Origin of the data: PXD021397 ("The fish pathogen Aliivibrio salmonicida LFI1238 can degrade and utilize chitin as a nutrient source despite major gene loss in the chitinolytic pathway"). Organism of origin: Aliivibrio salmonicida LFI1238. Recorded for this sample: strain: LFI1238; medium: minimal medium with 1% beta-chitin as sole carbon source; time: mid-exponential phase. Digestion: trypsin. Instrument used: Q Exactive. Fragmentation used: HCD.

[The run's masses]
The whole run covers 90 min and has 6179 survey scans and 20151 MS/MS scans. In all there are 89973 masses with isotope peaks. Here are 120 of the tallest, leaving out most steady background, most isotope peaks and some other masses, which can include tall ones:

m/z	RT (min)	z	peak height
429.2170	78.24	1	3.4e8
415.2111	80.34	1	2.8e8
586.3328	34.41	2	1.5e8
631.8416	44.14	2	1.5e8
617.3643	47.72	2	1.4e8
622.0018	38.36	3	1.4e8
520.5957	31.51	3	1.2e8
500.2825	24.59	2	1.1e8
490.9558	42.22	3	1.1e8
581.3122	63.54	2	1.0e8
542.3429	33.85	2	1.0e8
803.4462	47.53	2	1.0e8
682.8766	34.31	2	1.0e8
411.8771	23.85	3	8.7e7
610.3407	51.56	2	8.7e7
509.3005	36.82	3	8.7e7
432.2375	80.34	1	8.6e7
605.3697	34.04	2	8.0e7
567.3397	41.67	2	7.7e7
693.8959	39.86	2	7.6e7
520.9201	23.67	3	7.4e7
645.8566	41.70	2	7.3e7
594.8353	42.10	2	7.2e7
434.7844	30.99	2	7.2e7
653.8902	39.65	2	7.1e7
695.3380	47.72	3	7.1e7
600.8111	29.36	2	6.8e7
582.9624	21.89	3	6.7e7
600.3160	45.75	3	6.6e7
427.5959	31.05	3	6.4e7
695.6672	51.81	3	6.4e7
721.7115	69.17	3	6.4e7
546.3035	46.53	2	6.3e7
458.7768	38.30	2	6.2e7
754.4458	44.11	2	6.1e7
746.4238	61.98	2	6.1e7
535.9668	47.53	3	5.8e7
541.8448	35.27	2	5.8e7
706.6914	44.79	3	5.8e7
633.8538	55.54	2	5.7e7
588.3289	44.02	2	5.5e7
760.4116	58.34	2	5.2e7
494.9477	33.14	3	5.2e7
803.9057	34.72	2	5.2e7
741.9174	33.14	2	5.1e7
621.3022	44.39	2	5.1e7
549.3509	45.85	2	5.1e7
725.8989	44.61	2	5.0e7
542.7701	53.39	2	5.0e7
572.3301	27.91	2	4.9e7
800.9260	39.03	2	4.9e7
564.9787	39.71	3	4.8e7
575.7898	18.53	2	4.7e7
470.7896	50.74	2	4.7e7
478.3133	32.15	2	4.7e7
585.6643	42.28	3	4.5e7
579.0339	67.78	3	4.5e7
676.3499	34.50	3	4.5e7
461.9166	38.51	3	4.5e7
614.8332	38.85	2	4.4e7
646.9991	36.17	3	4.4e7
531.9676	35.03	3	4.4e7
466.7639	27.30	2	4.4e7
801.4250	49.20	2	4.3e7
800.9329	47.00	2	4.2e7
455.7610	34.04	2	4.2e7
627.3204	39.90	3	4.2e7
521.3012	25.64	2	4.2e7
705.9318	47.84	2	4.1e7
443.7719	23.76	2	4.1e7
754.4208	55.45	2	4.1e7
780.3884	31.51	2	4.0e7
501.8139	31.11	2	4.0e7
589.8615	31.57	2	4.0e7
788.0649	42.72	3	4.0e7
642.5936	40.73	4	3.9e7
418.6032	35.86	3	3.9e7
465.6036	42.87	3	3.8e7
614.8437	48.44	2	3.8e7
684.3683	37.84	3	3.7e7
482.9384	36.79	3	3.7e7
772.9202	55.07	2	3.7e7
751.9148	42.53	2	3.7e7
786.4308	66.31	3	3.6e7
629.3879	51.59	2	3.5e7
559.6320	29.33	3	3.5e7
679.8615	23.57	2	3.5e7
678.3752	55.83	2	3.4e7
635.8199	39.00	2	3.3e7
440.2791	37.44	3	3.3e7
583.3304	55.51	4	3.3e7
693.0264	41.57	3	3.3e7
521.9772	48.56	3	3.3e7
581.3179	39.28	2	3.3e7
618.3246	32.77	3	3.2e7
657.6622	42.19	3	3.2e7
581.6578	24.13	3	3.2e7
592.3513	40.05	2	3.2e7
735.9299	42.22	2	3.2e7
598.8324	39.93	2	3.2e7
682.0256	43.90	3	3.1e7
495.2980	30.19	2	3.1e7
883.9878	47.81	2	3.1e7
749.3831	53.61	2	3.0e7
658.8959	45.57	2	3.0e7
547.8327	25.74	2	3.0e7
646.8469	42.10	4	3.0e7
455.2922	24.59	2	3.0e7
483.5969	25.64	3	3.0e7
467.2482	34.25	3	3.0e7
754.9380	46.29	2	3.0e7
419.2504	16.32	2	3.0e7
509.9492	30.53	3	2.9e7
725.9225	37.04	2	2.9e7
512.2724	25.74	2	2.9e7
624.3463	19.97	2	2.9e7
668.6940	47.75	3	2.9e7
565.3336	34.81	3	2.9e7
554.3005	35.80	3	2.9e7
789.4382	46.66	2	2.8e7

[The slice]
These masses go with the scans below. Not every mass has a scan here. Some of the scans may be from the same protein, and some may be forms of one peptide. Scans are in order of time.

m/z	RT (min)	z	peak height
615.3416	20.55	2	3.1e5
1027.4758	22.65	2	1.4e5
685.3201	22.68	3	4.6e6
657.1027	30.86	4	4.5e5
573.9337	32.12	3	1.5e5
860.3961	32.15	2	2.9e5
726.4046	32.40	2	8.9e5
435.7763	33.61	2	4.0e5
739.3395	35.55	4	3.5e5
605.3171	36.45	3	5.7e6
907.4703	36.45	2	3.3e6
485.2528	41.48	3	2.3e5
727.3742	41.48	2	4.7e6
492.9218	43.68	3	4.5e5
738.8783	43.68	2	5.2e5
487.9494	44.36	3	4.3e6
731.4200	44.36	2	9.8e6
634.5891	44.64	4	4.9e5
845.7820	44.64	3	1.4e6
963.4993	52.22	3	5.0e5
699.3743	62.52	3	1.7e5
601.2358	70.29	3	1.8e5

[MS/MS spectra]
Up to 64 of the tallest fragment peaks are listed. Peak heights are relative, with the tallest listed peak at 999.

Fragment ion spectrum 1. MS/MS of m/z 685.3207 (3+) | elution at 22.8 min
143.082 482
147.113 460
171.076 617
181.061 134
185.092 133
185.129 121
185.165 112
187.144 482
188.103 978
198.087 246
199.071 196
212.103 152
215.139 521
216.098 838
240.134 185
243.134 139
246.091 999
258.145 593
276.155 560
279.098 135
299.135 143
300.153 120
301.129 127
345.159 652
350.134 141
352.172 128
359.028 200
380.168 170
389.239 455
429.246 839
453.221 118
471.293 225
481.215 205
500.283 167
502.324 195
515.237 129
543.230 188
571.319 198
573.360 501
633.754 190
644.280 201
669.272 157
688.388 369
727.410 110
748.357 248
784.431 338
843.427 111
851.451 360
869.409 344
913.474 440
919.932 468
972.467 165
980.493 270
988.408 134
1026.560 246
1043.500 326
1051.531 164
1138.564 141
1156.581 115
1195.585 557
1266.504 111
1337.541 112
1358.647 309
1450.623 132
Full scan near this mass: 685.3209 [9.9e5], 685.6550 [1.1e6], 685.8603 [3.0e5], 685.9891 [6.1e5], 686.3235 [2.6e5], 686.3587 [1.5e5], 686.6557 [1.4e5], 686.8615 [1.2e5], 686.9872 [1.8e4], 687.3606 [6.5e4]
Proposed sequence: NTTGGQHYGSAEYDALIEK (99%)
Labelled peaks: 147.113 is y1, 185.129 is int. AL, 188.103 is a2, 198.087 is b2-H2O, 199.071 is b2-NH3, 215.139 is int. IE-CO, 216.098 is b2, 243.134 is int. IE, 258.145 is y2-H2O, 276.155 is y2, 279.098 is int. YD, 299.135 is b3-H2O, 300.153 is int. DAL, 301.129 is int. HY, 350.134 is int. YDA, 380.168 is int. GGQH, 389.239 is y3, 502.324 is y4, 573.360 is y5, 688.388 is y6, 748.357 is y13++, 851.451 is y7, 869.409 is y16++, 919.932 is y17++, 980.493 is y8, 1051.531 is y9, 1138.564 is y10, 1195.585 is y11, 1358.647 is y12
Apparently also in the isolation window: MNVIEGGVAAPNAK, 2+, precursor 685.86. Ions: 246.091 is b2, 345.159 is b3, 429.246 is y4, 500.283 is y5, 571.319 is y6, 727.410 is y8, 784.431 is y9, 913.474 is y10, 1026.560 is y11

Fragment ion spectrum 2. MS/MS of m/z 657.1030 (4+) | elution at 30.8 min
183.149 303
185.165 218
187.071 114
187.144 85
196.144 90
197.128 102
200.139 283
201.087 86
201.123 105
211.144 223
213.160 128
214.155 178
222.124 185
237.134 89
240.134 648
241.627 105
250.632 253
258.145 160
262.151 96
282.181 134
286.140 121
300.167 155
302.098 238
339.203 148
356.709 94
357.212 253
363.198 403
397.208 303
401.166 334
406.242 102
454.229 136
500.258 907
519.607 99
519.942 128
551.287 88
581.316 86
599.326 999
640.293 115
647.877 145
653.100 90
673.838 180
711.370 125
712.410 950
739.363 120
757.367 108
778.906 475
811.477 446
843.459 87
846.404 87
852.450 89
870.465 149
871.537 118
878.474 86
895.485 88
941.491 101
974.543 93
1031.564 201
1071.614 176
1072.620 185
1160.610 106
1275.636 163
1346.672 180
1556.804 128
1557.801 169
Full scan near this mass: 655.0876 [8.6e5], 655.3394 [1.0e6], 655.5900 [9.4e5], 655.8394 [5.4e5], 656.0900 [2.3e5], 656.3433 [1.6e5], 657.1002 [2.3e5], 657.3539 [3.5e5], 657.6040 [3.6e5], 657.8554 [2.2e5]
Proposed sequence: EKVDGEVIAKPLADEGYVIVHTSR (99%)
Labelled peaks: 183.149 is int. PL-CO, 185.165 is int. VI-CO, 187.071 is int. GE, 200.139 is int. AK, 211.144 is int. PL, 213.160 is int. VI, 237.134 is int. VH, 240.134 is b2-H2O, 241.627 is y4-H2O++, 250.632 is y4++, 258.145 is b2, 262.151 is y2, 282.181 is int. PLA, 286.140 is int. GEV, 300.167 is y5++, 302.098 is int. DGE, 339.203 is b3-H2O, 356.709 is y6++, 357.212 is b3, 363.198 is y3, 397.208 is int. PLAD, 401.166 is int. VDGE, 406.242 is y7++, 454.229 is b4-H2O, 500.258 is y4, 519.607 is y14+++, 519.942 is y14+++ iso1, 551.287 is b16+++, 581.316 is y5-H2O, 599.326 is y5, 640.293 is b6-H2O, 673.838 is y12++, 712.410 is y6, 739.363 is b7-H2O, 757.367 is b7, 778.906 is y14++, 811.477 is y7, 852.450 is b8-H2O, 870.465 is b8, 878.474 is y16++, 941.491 is b9, 974.543 is y8, 1031.564 is y9, 1160.610 is y10, 1275.636 is y11, 1346.672 is y12, 1556.804 is y14, 1557.801 is y14 iso1

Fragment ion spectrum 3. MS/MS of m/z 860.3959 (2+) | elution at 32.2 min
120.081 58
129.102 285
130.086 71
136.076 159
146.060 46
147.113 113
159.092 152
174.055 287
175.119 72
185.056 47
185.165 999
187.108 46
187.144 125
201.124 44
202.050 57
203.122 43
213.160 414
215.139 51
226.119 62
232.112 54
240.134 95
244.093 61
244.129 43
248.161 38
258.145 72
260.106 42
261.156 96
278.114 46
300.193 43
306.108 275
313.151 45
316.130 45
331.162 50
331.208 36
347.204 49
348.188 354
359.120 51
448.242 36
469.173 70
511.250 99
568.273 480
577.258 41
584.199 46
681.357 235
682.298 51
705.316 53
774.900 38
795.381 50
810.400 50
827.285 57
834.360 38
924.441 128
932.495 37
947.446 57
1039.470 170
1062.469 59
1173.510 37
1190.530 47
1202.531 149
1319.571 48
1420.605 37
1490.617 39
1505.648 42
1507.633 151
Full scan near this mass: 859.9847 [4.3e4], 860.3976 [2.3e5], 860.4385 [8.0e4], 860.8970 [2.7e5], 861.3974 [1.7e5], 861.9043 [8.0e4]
Proposed sequence: TIWEQDLEQDDTAR (90%)
Labelled peaks: 159.092 is Imm-W, 175.119 is y1, 187.144 is a2, 215.139 is b2, 347.204 is y3, 577.258 is y5, 705.316 is y6, 834.360 is y7, 947.446 is y8, 1062.469 is y9, 1173.510 is y10-NH3, 1190.530 is y10, 1319.571 is y11, 1505.648 is y12

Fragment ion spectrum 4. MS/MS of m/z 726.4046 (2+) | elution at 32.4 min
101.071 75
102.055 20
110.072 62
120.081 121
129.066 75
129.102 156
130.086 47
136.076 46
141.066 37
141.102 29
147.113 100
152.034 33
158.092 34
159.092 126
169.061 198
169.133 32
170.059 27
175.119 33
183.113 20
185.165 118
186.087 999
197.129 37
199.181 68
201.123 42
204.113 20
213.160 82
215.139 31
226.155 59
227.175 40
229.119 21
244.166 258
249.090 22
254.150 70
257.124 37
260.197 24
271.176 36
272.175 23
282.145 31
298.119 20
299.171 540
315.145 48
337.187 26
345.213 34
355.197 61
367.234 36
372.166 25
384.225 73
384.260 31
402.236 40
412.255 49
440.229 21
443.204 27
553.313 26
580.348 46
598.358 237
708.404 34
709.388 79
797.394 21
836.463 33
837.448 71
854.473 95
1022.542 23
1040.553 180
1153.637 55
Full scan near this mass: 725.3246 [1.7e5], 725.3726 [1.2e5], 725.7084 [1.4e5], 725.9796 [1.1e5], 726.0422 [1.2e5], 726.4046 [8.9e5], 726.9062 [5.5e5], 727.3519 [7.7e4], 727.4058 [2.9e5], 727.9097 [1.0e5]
Proposed sequence: GQLLWQQPVGTPK (99%)
Labelled peaks: 101.071 is Imm-Q, 129.102 is y1-H2O, 130.086 is y1-NH3, 147.113 is y1, 158.092 is a2, 159.092 is Imm-W, 169.061 is b2-NH3, 169.133 is int. PV-CO, 186.087 is b2, 197.129 is int. PV, 199.181 is int. LL-CO, 226.155 is y2-H2O, 227.175 is int. LL, 244.166 is y2, 254.150 is int. PVG, 257.124 is int. QQ, 271.176 is a3, 282.145 is b3-NH3, 299.171 is b3, 315.145 is int. WQ, 345.213 is y3, 355.197 is y7-NH3++, 384.225 is y4-H2O, 384.260 is a4, 402.236 is y4, 412.255 is b4, 443.204 is int. WQQ, 580.348 is y6-H2O, 598.358 is y6, 708.404 is y7-H2O, 709.388 is y7-NH3, 836.463 is y8-H2O, 837.448 is y8-NH3, 854.473 is y8, 1022.542 is y9-H2O, 1040.553 is y9, 1153.637 is y10

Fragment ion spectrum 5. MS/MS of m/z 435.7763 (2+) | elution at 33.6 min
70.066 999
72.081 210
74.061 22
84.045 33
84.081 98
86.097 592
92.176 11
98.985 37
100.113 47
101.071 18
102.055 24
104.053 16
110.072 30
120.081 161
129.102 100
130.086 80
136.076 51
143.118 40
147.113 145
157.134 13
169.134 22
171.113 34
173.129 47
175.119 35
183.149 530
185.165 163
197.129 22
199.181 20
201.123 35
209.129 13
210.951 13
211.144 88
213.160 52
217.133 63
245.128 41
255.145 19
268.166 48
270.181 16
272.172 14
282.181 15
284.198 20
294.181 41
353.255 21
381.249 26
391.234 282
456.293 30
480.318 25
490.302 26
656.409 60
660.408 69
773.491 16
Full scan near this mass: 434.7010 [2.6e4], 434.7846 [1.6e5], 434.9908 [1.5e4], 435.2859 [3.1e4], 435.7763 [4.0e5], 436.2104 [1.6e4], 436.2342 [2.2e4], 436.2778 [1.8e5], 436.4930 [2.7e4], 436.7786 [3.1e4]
Proposed sequence: PIGIVPFK (90%)
Labelled peaks: 70.066 is Imm-P, 72.081 is Imm-V, 84.081 is Imm-K-NH3, 86.097 is Imm-L/I, 120.081 is Imm-F, 129.102 is y1-H2O, 130.086 is y1-NH3, 143.118 is int. IG-CO, 147.113 is y1, 169.134 is int. VP-CO, 171.113 is int. IG, 183.149 is a2, 185.165 is int. IV-CO, 197.129 is int. VP, 211.144 is b2, 213.160 is int. IV, 217.133 is int. PF-CO, 245.128 is int. PF, 268.166 is b3, 270.181 is int. GIV, 284.198 is int. IGI, 294.181 is y2, 353.255 is a4, 381.249 is b4, 391.234 is y3, 480.318 is b5, 490.302 is y4, 660.408 is y6, 773.491 is y7

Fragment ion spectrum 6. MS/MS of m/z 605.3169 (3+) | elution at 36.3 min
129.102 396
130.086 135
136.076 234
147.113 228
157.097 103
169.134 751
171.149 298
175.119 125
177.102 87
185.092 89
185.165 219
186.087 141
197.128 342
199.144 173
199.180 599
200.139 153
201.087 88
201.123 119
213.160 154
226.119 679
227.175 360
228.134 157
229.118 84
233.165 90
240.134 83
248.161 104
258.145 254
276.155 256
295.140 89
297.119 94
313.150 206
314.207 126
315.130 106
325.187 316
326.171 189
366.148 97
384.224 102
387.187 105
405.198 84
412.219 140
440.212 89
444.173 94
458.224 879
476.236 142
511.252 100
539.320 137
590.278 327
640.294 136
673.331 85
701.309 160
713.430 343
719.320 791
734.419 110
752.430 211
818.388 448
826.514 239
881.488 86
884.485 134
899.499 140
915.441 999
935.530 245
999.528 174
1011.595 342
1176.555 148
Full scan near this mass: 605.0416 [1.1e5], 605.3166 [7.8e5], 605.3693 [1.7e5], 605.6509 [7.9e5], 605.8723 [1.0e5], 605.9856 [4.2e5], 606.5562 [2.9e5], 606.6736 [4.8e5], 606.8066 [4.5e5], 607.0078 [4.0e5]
Proposed sequence: LLSPQVGGFPVENAEEK (99%)
Labelled peaks: 129.102 is y1-H2O, 130.086 is y1-NH3, 147.113 is y1, 157.097 is int. VG, 169.134 is int. PV-CO, 185.092 is int. SP, 186.087 is int. NA, 197.128 is int. PV, 199.180 is a2, 200.139 is int. QV-CO, 201.087 is int. AE, 201.123 is int. LS, 226.119 is int. PQ, 227.175 is b2, 228.134 is int. QV, 229.118 is int. VE, 258.145 is y2-H2O, 276.155 is y2, 295.140 is int. SPQ-H2O, 297.119 is int. ENA-H2O, 313.150 is int. SPQ, 314.207 is b3, 315.130 is int. ENA, 325.187 is int. PQV, 326.171 is int. PVE, 387.187 is y3-H2O, 405.198 is y3, 412.219 is int. SPQV, 440.212 is int. PVEN, 444.173 is int. ENAE, 458.224 is y8++, 476.236 is y4, 511.252 is int. PVENA, 539.320 is b5, 590.278 is y5, 640.294 is int. PVENAE, 701.309 is y6-H2O, 719.320 is y6, 734.419 is b8-H2O, 752.430 is b8, 818.388 is y7, 881.488 is b9-H2O, 899.499 is b9, 915.441 is y8, 1176.555 is y11

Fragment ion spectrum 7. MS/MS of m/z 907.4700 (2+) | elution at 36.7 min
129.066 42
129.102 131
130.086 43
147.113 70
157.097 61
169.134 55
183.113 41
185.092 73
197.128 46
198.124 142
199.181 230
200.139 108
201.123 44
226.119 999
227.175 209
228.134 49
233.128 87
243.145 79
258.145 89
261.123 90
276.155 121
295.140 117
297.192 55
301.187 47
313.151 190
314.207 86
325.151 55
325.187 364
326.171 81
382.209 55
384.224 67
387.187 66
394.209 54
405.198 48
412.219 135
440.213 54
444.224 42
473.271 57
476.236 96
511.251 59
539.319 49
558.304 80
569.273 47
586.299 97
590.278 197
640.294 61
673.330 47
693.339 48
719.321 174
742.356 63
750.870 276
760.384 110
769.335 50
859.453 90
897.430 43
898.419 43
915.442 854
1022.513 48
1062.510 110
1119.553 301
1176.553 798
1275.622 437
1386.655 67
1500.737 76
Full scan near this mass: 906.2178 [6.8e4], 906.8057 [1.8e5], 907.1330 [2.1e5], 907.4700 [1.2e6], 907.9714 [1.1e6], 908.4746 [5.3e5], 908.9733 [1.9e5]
The same neutral mass as scan 6, in a different charge state and at about the same time. The peaks in common include that scan's y1, y2, y3, y4, y5, y6, y8 and y11.
Proposed sequence: LLSPQVGGFPVENAEEK (99%)
Labelled peaks: 129.102 is y1-H2O, 130.086 is y1-NH3, 147.113 is y1, 157.097 is int. VG, 169.134 is int. PV-CO, 183.113 is int. LS-H2O, 185.092 is int. SP, 197.128 is int. PV, 198.124 is int. PQ-CO, 199.181 is a2, 200.139 is int. QV-CO, 201.123 is int. LS, 226.119 is int. PQ, 227.175 is b2, 228.134 is int. QV, 258.145 is y2-H2O, 276.155 is y2, 295.140 is int. SPQ-H2O, 313.151 is int. SPQ, 314.207 is b3, 325.187 is int. PQV, 326.171 is int. PVE, 382.209 is int. PQVG, 387.187 is y3-H2O, 405.198 is y3, 412.219 is int. SPQV, 440.213 is int. PVEN, 476.236 is y4, 511.251 is int. PVENA, 539.319 is b5, 586.299 is int. PQVGGF, 590.278 is y5, 640.294 is int. PVENAE, 693.339 is y13-H2O++, 719.321 is y6, 742.356 is y14-NH3++, 750.870 is y14++, 897.430 is y8-H2O, 898.419 is y8-NH3, 915.442 is y8, 1062.510 is y9, 1176.553 is y11, 1275.622 is y12, 1386.655 is y13-NH3, 1500.737 is y14

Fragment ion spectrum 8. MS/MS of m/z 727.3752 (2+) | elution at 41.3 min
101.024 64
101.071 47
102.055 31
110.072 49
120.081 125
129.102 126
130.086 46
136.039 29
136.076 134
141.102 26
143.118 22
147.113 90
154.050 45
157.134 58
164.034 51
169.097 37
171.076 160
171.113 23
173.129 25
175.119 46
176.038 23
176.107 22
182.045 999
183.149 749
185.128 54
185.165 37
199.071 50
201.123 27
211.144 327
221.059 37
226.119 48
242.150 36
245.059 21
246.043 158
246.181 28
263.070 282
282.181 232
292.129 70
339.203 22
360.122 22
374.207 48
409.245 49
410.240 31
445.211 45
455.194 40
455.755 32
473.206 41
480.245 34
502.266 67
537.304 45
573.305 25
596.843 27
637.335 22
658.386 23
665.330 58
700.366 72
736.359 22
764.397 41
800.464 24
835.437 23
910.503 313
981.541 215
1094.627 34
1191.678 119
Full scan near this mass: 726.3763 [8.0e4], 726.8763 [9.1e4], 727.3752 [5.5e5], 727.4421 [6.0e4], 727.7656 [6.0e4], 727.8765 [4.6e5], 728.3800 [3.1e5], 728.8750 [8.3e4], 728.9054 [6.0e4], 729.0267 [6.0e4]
Proposed sequence: DM(ox)PIAPIYQYVK (99%)
Labelled peaks: 101.071 is Imm-Q, 129.102 is y1-H2O, 130.086 is y1-NH3, 136.076 is Imm-Y, 147.113 is y1, 199.071 is b2-CH4SO, 245.059 is b2-H2O, 246.181 is y2, 263.070 is b2, 282.181 is int. PIA, 360.122 is b3, 374.207 is int. PIY, 409.245 is y3, 445.211 is a4, 455.194 is b4-H2O, 455.755 is y7++, 473.206 is b4, 480.245 is b5-CH4SO, 502.266 is int. PIYQ, 537.304 is y4, 665.330 is int. PIYQY, 700.366 is y5, 764.397 is int. PIYQYV, 910.503 is y7, 981.541 is y8, 1094.627 is y9, 1191.678 is y10

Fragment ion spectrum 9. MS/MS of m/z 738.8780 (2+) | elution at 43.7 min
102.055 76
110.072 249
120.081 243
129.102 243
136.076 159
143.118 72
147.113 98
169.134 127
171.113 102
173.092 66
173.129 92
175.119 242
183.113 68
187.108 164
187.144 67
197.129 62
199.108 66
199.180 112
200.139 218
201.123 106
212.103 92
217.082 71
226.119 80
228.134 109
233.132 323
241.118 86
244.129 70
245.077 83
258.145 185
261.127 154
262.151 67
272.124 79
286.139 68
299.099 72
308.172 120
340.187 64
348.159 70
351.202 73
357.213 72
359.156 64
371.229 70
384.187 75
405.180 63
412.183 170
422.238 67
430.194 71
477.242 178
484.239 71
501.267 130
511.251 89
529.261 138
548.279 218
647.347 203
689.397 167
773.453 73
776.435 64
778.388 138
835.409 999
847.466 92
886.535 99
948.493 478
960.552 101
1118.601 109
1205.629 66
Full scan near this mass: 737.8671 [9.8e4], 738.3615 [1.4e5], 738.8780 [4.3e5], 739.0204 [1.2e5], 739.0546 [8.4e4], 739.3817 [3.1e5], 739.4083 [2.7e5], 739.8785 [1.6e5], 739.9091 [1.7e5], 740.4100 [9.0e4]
Proposed sequence: GDVSGLIGMVASQSR (99%)
Labelled peaks: 175.119 is y1, 244.129 is a3, 258.145 is int. SGL, 262.151 is y2, 272.124 is b3, 357.213 is int. VSGL, 359.156 is b4, 371.229 is int. SGLI, 477.242 is y4, 501.267 is a6, 511.251 is b6-H2O, 529.261 is b6, 548.279 is y5, 647.347 is y6, 778.388 is y7, 835.409 is y8, 948.493 is y9, 1118.601 is y11, 1205.629 is y12

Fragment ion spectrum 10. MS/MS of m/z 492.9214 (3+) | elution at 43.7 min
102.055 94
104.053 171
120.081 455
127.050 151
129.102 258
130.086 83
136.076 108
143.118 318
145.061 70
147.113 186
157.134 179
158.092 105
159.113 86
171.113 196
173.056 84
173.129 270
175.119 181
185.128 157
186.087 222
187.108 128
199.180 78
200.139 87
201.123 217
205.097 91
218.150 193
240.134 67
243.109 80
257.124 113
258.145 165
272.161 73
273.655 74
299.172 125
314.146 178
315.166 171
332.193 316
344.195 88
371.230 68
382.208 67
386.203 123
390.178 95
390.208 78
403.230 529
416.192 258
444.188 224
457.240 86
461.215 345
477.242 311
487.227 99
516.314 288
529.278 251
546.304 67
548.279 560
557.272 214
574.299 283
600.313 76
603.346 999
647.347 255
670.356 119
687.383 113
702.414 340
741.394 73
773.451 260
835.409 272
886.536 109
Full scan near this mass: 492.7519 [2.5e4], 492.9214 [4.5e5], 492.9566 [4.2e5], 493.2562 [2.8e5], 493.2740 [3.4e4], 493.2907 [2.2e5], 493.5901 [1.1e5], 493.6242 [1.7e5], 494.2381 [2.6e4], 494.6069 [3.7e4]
Same neutral mass as scan 9, at another charge and at about the same time. The peaks in common include scan 9's y1, y4, y5, y6 and y8.
Proposed sequence: GDVSGLIGMVASQSR (99%)
Labelled peaks: 104.053 is Imm-M, 145.061 is a2, 158.092 is y1-NH3, 173.056 is b2, 175.119 is y1, 390.208 is y3, 477.242 is y4, 548.279 is y5, 647.347 is y6, 835.409 is y8

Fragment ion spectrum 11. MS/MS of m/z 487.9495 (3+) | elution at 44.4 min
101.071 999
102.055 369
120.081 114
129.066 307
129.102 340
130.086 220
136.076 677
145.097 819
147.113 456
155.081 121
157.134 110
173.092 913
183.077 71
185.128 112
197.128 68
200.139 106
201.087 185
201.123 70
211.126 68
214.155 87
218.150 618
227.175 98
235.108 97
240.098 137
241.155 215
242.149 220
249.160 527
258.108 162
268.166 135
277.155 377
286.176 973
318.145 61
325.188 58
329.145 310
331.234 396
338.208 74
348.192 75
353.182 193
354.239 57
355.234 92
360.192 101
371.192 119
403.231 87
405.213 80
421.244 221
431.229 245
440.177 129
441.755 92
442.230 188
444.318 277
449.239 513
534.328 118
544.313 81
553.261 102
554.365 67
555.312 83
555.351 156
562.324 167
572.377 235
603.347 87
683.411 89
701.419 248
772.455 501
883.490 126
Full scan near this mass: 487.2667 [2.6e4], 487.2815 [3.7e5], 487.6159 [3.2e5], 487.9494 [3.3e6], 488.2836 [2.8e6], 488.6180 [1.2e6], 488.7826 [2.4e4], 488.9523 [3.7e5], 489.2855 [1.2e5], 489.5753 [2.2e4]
Proposed sequence: TAIYLQAEQLLAK (99%)
Labelled peaks: 101.071 is Imm-Q, 102.055 is Imm-E, 129.102 is y1-H2O, 130.086 is y1-NH3, 136.076 is Imm-Y, 145.097 is a2, 147.113 is y1, 155.081 is b2-H2O, 157.134 is int. AI-CO, 173.092 is b2, 183.077 is int. AE-H2O, 185.128 is int. AI, 200.139 is y2-H2O, 201.087 is int. AE, 201.123 is y2-NH3, 214.155 is int. LQ-CO, 218.150 is y2, 227.175 is int. LL, 240.098 is int. EQ-H2O, 242.149 is int. LQ, 249.160 is int. IY-CO, 258.108 is int. EQ, 268.166 is b3-H2O, 277.155 is int. IY, 286.176 is b3, 329.145 is int. QAE, 331.234 is y3, 348.192 is int. AIY, 353.182 is int. EQL-H2O, 355.234 is int. QLL, 371.192 is int. EQL, 405.213 is int. YLQ, 421.244 is a4, 431.229 is b4-H2O, 441.755 is y8-H2O++, 442.230 is int. LQAE, 444.318 is y4, 449.239 is b4, 534.328 is a5, 544.313 is b5-H2O, 555.351 is y5-NH3, 562.324 is b5, 572.377 is y5, 683.411 is y6-H2O, 701.419 is y6, 772.455 is y7, 883.490 is y8-NH3

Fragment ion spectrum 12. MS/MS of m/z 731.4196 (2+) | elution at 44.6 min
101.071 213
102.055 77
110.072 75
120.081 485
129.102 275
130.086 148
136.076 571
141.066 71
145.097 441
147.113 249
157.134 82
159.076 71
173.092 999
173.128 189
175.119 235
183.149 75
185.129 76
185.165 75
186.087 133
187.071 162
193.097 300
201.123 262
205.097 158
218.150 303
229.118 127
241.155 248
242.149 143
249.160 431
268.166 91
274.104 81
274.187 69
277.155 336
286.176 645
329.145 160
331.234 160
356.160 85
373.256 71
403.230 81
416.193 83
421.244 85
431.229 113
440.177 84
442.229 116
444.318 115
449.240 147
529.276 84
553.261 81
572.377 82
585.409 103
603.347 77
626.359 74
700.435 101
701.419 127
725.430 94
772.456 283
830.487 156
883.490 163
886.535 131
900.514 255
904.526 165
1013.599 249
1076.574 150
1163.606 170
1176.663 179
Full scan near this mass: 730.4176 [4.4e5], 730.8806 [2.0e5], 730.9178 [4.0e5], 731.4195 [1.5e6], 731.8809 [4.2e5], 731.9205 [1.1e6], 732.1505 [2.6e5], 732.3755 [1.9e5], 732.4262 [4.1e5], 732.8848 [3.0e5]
Same neutral mass as scan 11, at another charge and at about the same time. Recurring here: that scan's b4, y1, y2, y3, y4, y5, y6 and y7.
Proposed sequence: TAIYLQAEQLLAK (99%)
Labelled peaks: 101.071 is Imm-Q, 102.055 is Imm-E, 129.102 is y1-H2O, 130.086 is y1-NH3, 136.076 is Imm-Y, 145.097 is a2, 147.113 is y1, 157.134 is int. AI-CO, 173.092 is b2, 185.129 is int. AI, 201.123 is y2-NH3, 218.150 is y2, 242.149 is int. LQ, 249.160 is int. IY-CO, 268.166 is b3-H2O, 277.155 is int. IY, 286.176 is b3, 329.145 is int. QAE, 331.234 is y3, 421.244 is a4, 431.229 is b4-H2O, 442.229 is int. LQAE, 444.318 is y4, 449.240 is b4, 572.377 is y5, 701.419 is y6, 772.456 is y7, 883.490 is y8-NH3, 900.514 is y8, 1013.599 is y9, 1176.663 is y10

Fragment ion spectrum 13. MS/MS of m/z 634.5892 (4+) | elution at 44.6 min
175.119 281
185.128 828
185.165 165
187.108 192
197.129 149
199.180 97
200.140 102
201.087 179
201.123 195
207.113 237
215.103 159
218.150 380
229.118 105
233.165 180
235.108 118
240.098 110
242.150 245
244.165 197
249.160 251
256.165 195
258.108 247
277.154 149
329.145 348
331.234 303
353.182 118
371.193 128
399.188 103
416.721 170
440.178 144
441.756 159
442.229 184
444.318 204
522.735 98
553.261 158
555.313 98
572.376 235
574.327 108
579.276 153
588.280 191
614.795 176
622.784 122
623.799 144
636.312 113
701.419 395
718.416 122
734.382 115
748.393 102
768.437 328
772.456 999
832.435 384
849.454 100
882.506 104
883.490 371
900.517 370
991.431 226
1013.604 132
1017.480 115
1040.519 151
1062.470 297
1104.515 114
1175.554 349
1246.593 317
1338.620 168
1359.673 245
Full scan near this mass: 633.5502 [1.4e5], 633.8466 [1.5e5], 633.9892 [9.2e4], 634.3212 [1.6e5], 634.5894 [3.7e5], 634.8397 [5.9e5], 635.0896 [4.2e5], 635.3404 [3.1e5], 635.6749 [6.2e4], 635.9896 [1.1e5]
Relative to scan 11, the neutral mass is about 1073.50 Da heavier. Recurring here: that scan's y2, y3, y4, y5, y6 and y7. Moved by the same mass: scan 11's b2 to 1246.593 (b12 here), b3 to 1359.673 (b13 here).
Proposed sequence: ALASTSEEERTAIYLQAEQLLAK (99%)
Labelled peaks: 185.128 is b2, 200.140 is y2-H2O, 201.087 is int. AE, 201.123 is y2-NH3, 218.150 is y2, 240.098 is int. EQ-H2O, 242.150 is int. LQ, 249.160 is int. IY-CO, 256.165 is b3, 258.108 is int. EQ, 277.154 is int. IY, 329.145 is int. QAE, 331.234 is y3, 353.182 is int. EQL-H2O, 371.193 is int. EQL, 441.756 is y8-H2O++, 442.229 is int. LQAE, 444.318 is y4, 572.376 is y5, 579.276 is b11-H2O++, 588.280 is b11++, 614.795 is b12-H2O++, 623.799 is b12++, 701.419 is y6, 772.456 is y7, 882.506 is y8-H2O, 883.490 is y8-NH3, 900.517 is y8, 1013.604 is y9, 1175.554 is b11, 1246.593 is b12, 1359.673 is b13

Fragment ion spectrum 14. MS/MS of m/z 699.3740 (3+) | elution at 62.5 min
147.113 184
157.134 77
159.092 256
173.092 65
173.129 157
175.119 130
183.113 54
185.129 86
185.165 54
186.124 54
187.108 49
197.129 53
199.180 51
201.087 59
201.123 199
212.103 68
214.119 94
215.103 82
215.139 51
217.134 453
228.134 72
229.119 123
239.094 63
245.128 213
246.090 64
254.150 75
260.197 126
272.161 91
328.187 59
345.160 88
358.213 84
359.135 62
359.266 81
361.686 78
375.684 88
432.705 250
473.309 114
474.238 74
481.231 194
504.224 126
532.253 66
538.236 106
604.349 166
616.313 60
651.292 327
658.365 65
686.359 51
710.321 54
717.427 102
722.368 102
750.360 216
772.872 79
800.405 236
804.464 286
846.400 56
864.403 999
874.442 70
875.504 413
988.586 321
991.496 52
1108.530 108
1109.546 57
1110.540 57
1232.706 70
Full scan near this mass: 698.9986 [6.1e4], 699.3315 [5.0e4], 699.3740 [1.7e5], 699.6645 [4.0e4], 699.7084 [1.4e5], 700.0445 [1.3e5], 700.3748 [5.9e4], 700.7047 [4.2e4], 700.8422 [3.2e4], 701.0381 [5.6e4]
Proposed sequence: M(ox)RAEFVNPFLASLMNVLK (99%)
Labelled peaks: 147.113 is y1, 157.134 is int. LA-CO, 173.092 is int. AE-CO, 173.129 is int. SL-CO, 183.113 is int. SL-H2O, 185.129 is int. LA, 186.124 is int. VN-CO, 201.087 is int. AE, 201.123 is int. SL, 212.103 is int. NP, 214.119 is int. VN, 217.134 is int. PF-CO, 245.128 is int. PF, 246.090 is int. MN, 254.150 is int. LAS-H2O, 260.197 is y2, 272.161 is int. LAS, 345.160 is int. MNV, 358.213 is int. PFL, 359.266 is y3, 375.684 is b6++, 432.705 is b7++, 473.309 is y4, 481.231 is b8++, 504.224 is b4, 604.349 is y5, 651.292 is b5, 686.359 is b6-CH4SO, 717.427 is y6, 722.368 is a6, 750.360 is b6, 800.405 is b7-CH4SO, 804.464 is y7, 846.400 is b7-H2O, 864.403 is b7, 875.504 is y8, 988.586 is y9, 1108.530 is b9, 1232.706 is y11

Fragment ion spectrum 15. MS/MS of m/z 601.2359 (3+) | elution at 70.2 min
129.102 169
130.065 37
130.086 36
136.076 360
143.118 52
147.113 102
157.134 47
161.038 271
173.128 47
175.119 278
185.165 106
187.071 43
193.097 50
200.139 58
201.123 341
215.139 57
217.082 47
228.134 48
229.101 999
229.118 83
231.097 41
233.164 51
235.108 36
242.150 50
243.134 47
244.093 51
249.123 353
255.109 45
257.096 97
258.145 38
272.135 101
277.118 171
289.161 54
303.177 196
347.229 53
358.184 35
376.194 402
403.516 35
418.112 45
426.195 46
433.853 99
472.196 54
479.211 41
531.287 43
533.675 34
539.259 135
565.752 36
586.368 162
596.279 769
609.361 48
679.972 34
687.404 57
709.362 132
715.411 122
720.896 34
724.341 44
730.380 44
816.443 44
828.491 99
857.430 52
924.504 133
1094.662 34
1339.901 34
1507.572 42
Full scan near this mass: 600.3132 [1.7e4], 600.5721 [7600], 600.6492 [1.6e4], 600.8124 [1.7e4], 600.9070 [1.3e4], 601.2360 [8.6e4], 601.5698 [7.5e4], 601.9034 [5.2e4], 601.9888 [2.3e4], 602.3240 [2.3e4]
Proposed sequence: not identified

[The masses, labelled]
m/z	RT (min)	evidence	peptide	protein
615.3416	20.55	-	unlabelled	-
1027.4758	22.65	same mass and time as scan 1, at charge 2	NTTGGQHYGSAEYDALIEK	oppA
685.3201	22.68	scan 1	NTTGGQHYGSAEYDALIEK	oppA
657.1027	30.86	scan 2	EKVDGEVIAKPLADEGYVIVHTSR	yfgL
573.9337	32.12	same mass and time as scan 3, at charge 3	TIWEQDLEQDDTAR	yfgL
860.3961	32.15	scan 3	TIWEQDLEQDDTAR	yfgL
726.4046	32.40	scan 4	GQLLWQQPVGTPK	yfgL
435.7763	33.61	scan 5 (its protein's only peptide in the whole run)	PIGIVPFK	tolB (rests on one peptide)
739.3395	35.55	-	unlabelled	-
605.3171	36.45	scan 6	LLSPQVGGFPVENAEEK	oppA
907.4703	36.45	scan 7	LLSPQVGGFPVENAEEK	oppA
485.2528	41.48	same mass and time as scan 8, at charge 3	DM(ox)PIAPIYQYVK	oppA
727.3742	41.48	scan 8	DM(ox)PIAPIYQYVK	oppA
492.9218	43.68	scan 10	GDVSGLIGMVASQSR	Chemotaxis protein (B6ELK9)
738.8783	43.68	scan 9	GDVSGLIGMVASQSR	Chemotaxis protein (B6ELK9)
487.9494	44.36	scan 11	TAIYLQAEQLLAK	oppA
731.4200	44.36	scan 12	TAIYLQAEQLLAK	oppA
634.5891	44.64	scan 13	ALASTSEEERTAIYLQAEQLLAK	oppA
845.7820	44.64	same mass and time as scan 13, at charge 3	ALASTSEEERTAIYLQAEQLLAK	oppA
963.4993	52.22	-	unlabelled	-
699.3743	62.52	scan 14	M(ox)RAEFVNPFLASLMNVLK	Chemotaxis protein (B6ELK9)
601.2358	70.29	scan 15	unlabelled	-

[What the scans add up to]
- Scans 1, 6, 7, 8, 11, 12 and 13: 5 peptides of Oligopeptide transport system permease protein B (oppA, B6EH49). These scans cover residues 471-524 and 527-543 of its 554 residues.
- Scans 2, 3 and 4: 3 peptides of Outer membrane protein assembly factor BamB (yfgL, B6EGZ0). These scans cover residues 89-102, 137-160 and 216-228 of its 385 residues.
- Scans 9, 10 and 14: 2 peptides of Chemotaxis protein (VSAL_I0386, B6ELK9). These scans cover residues 1-18 and 40-54 of its 164 residues.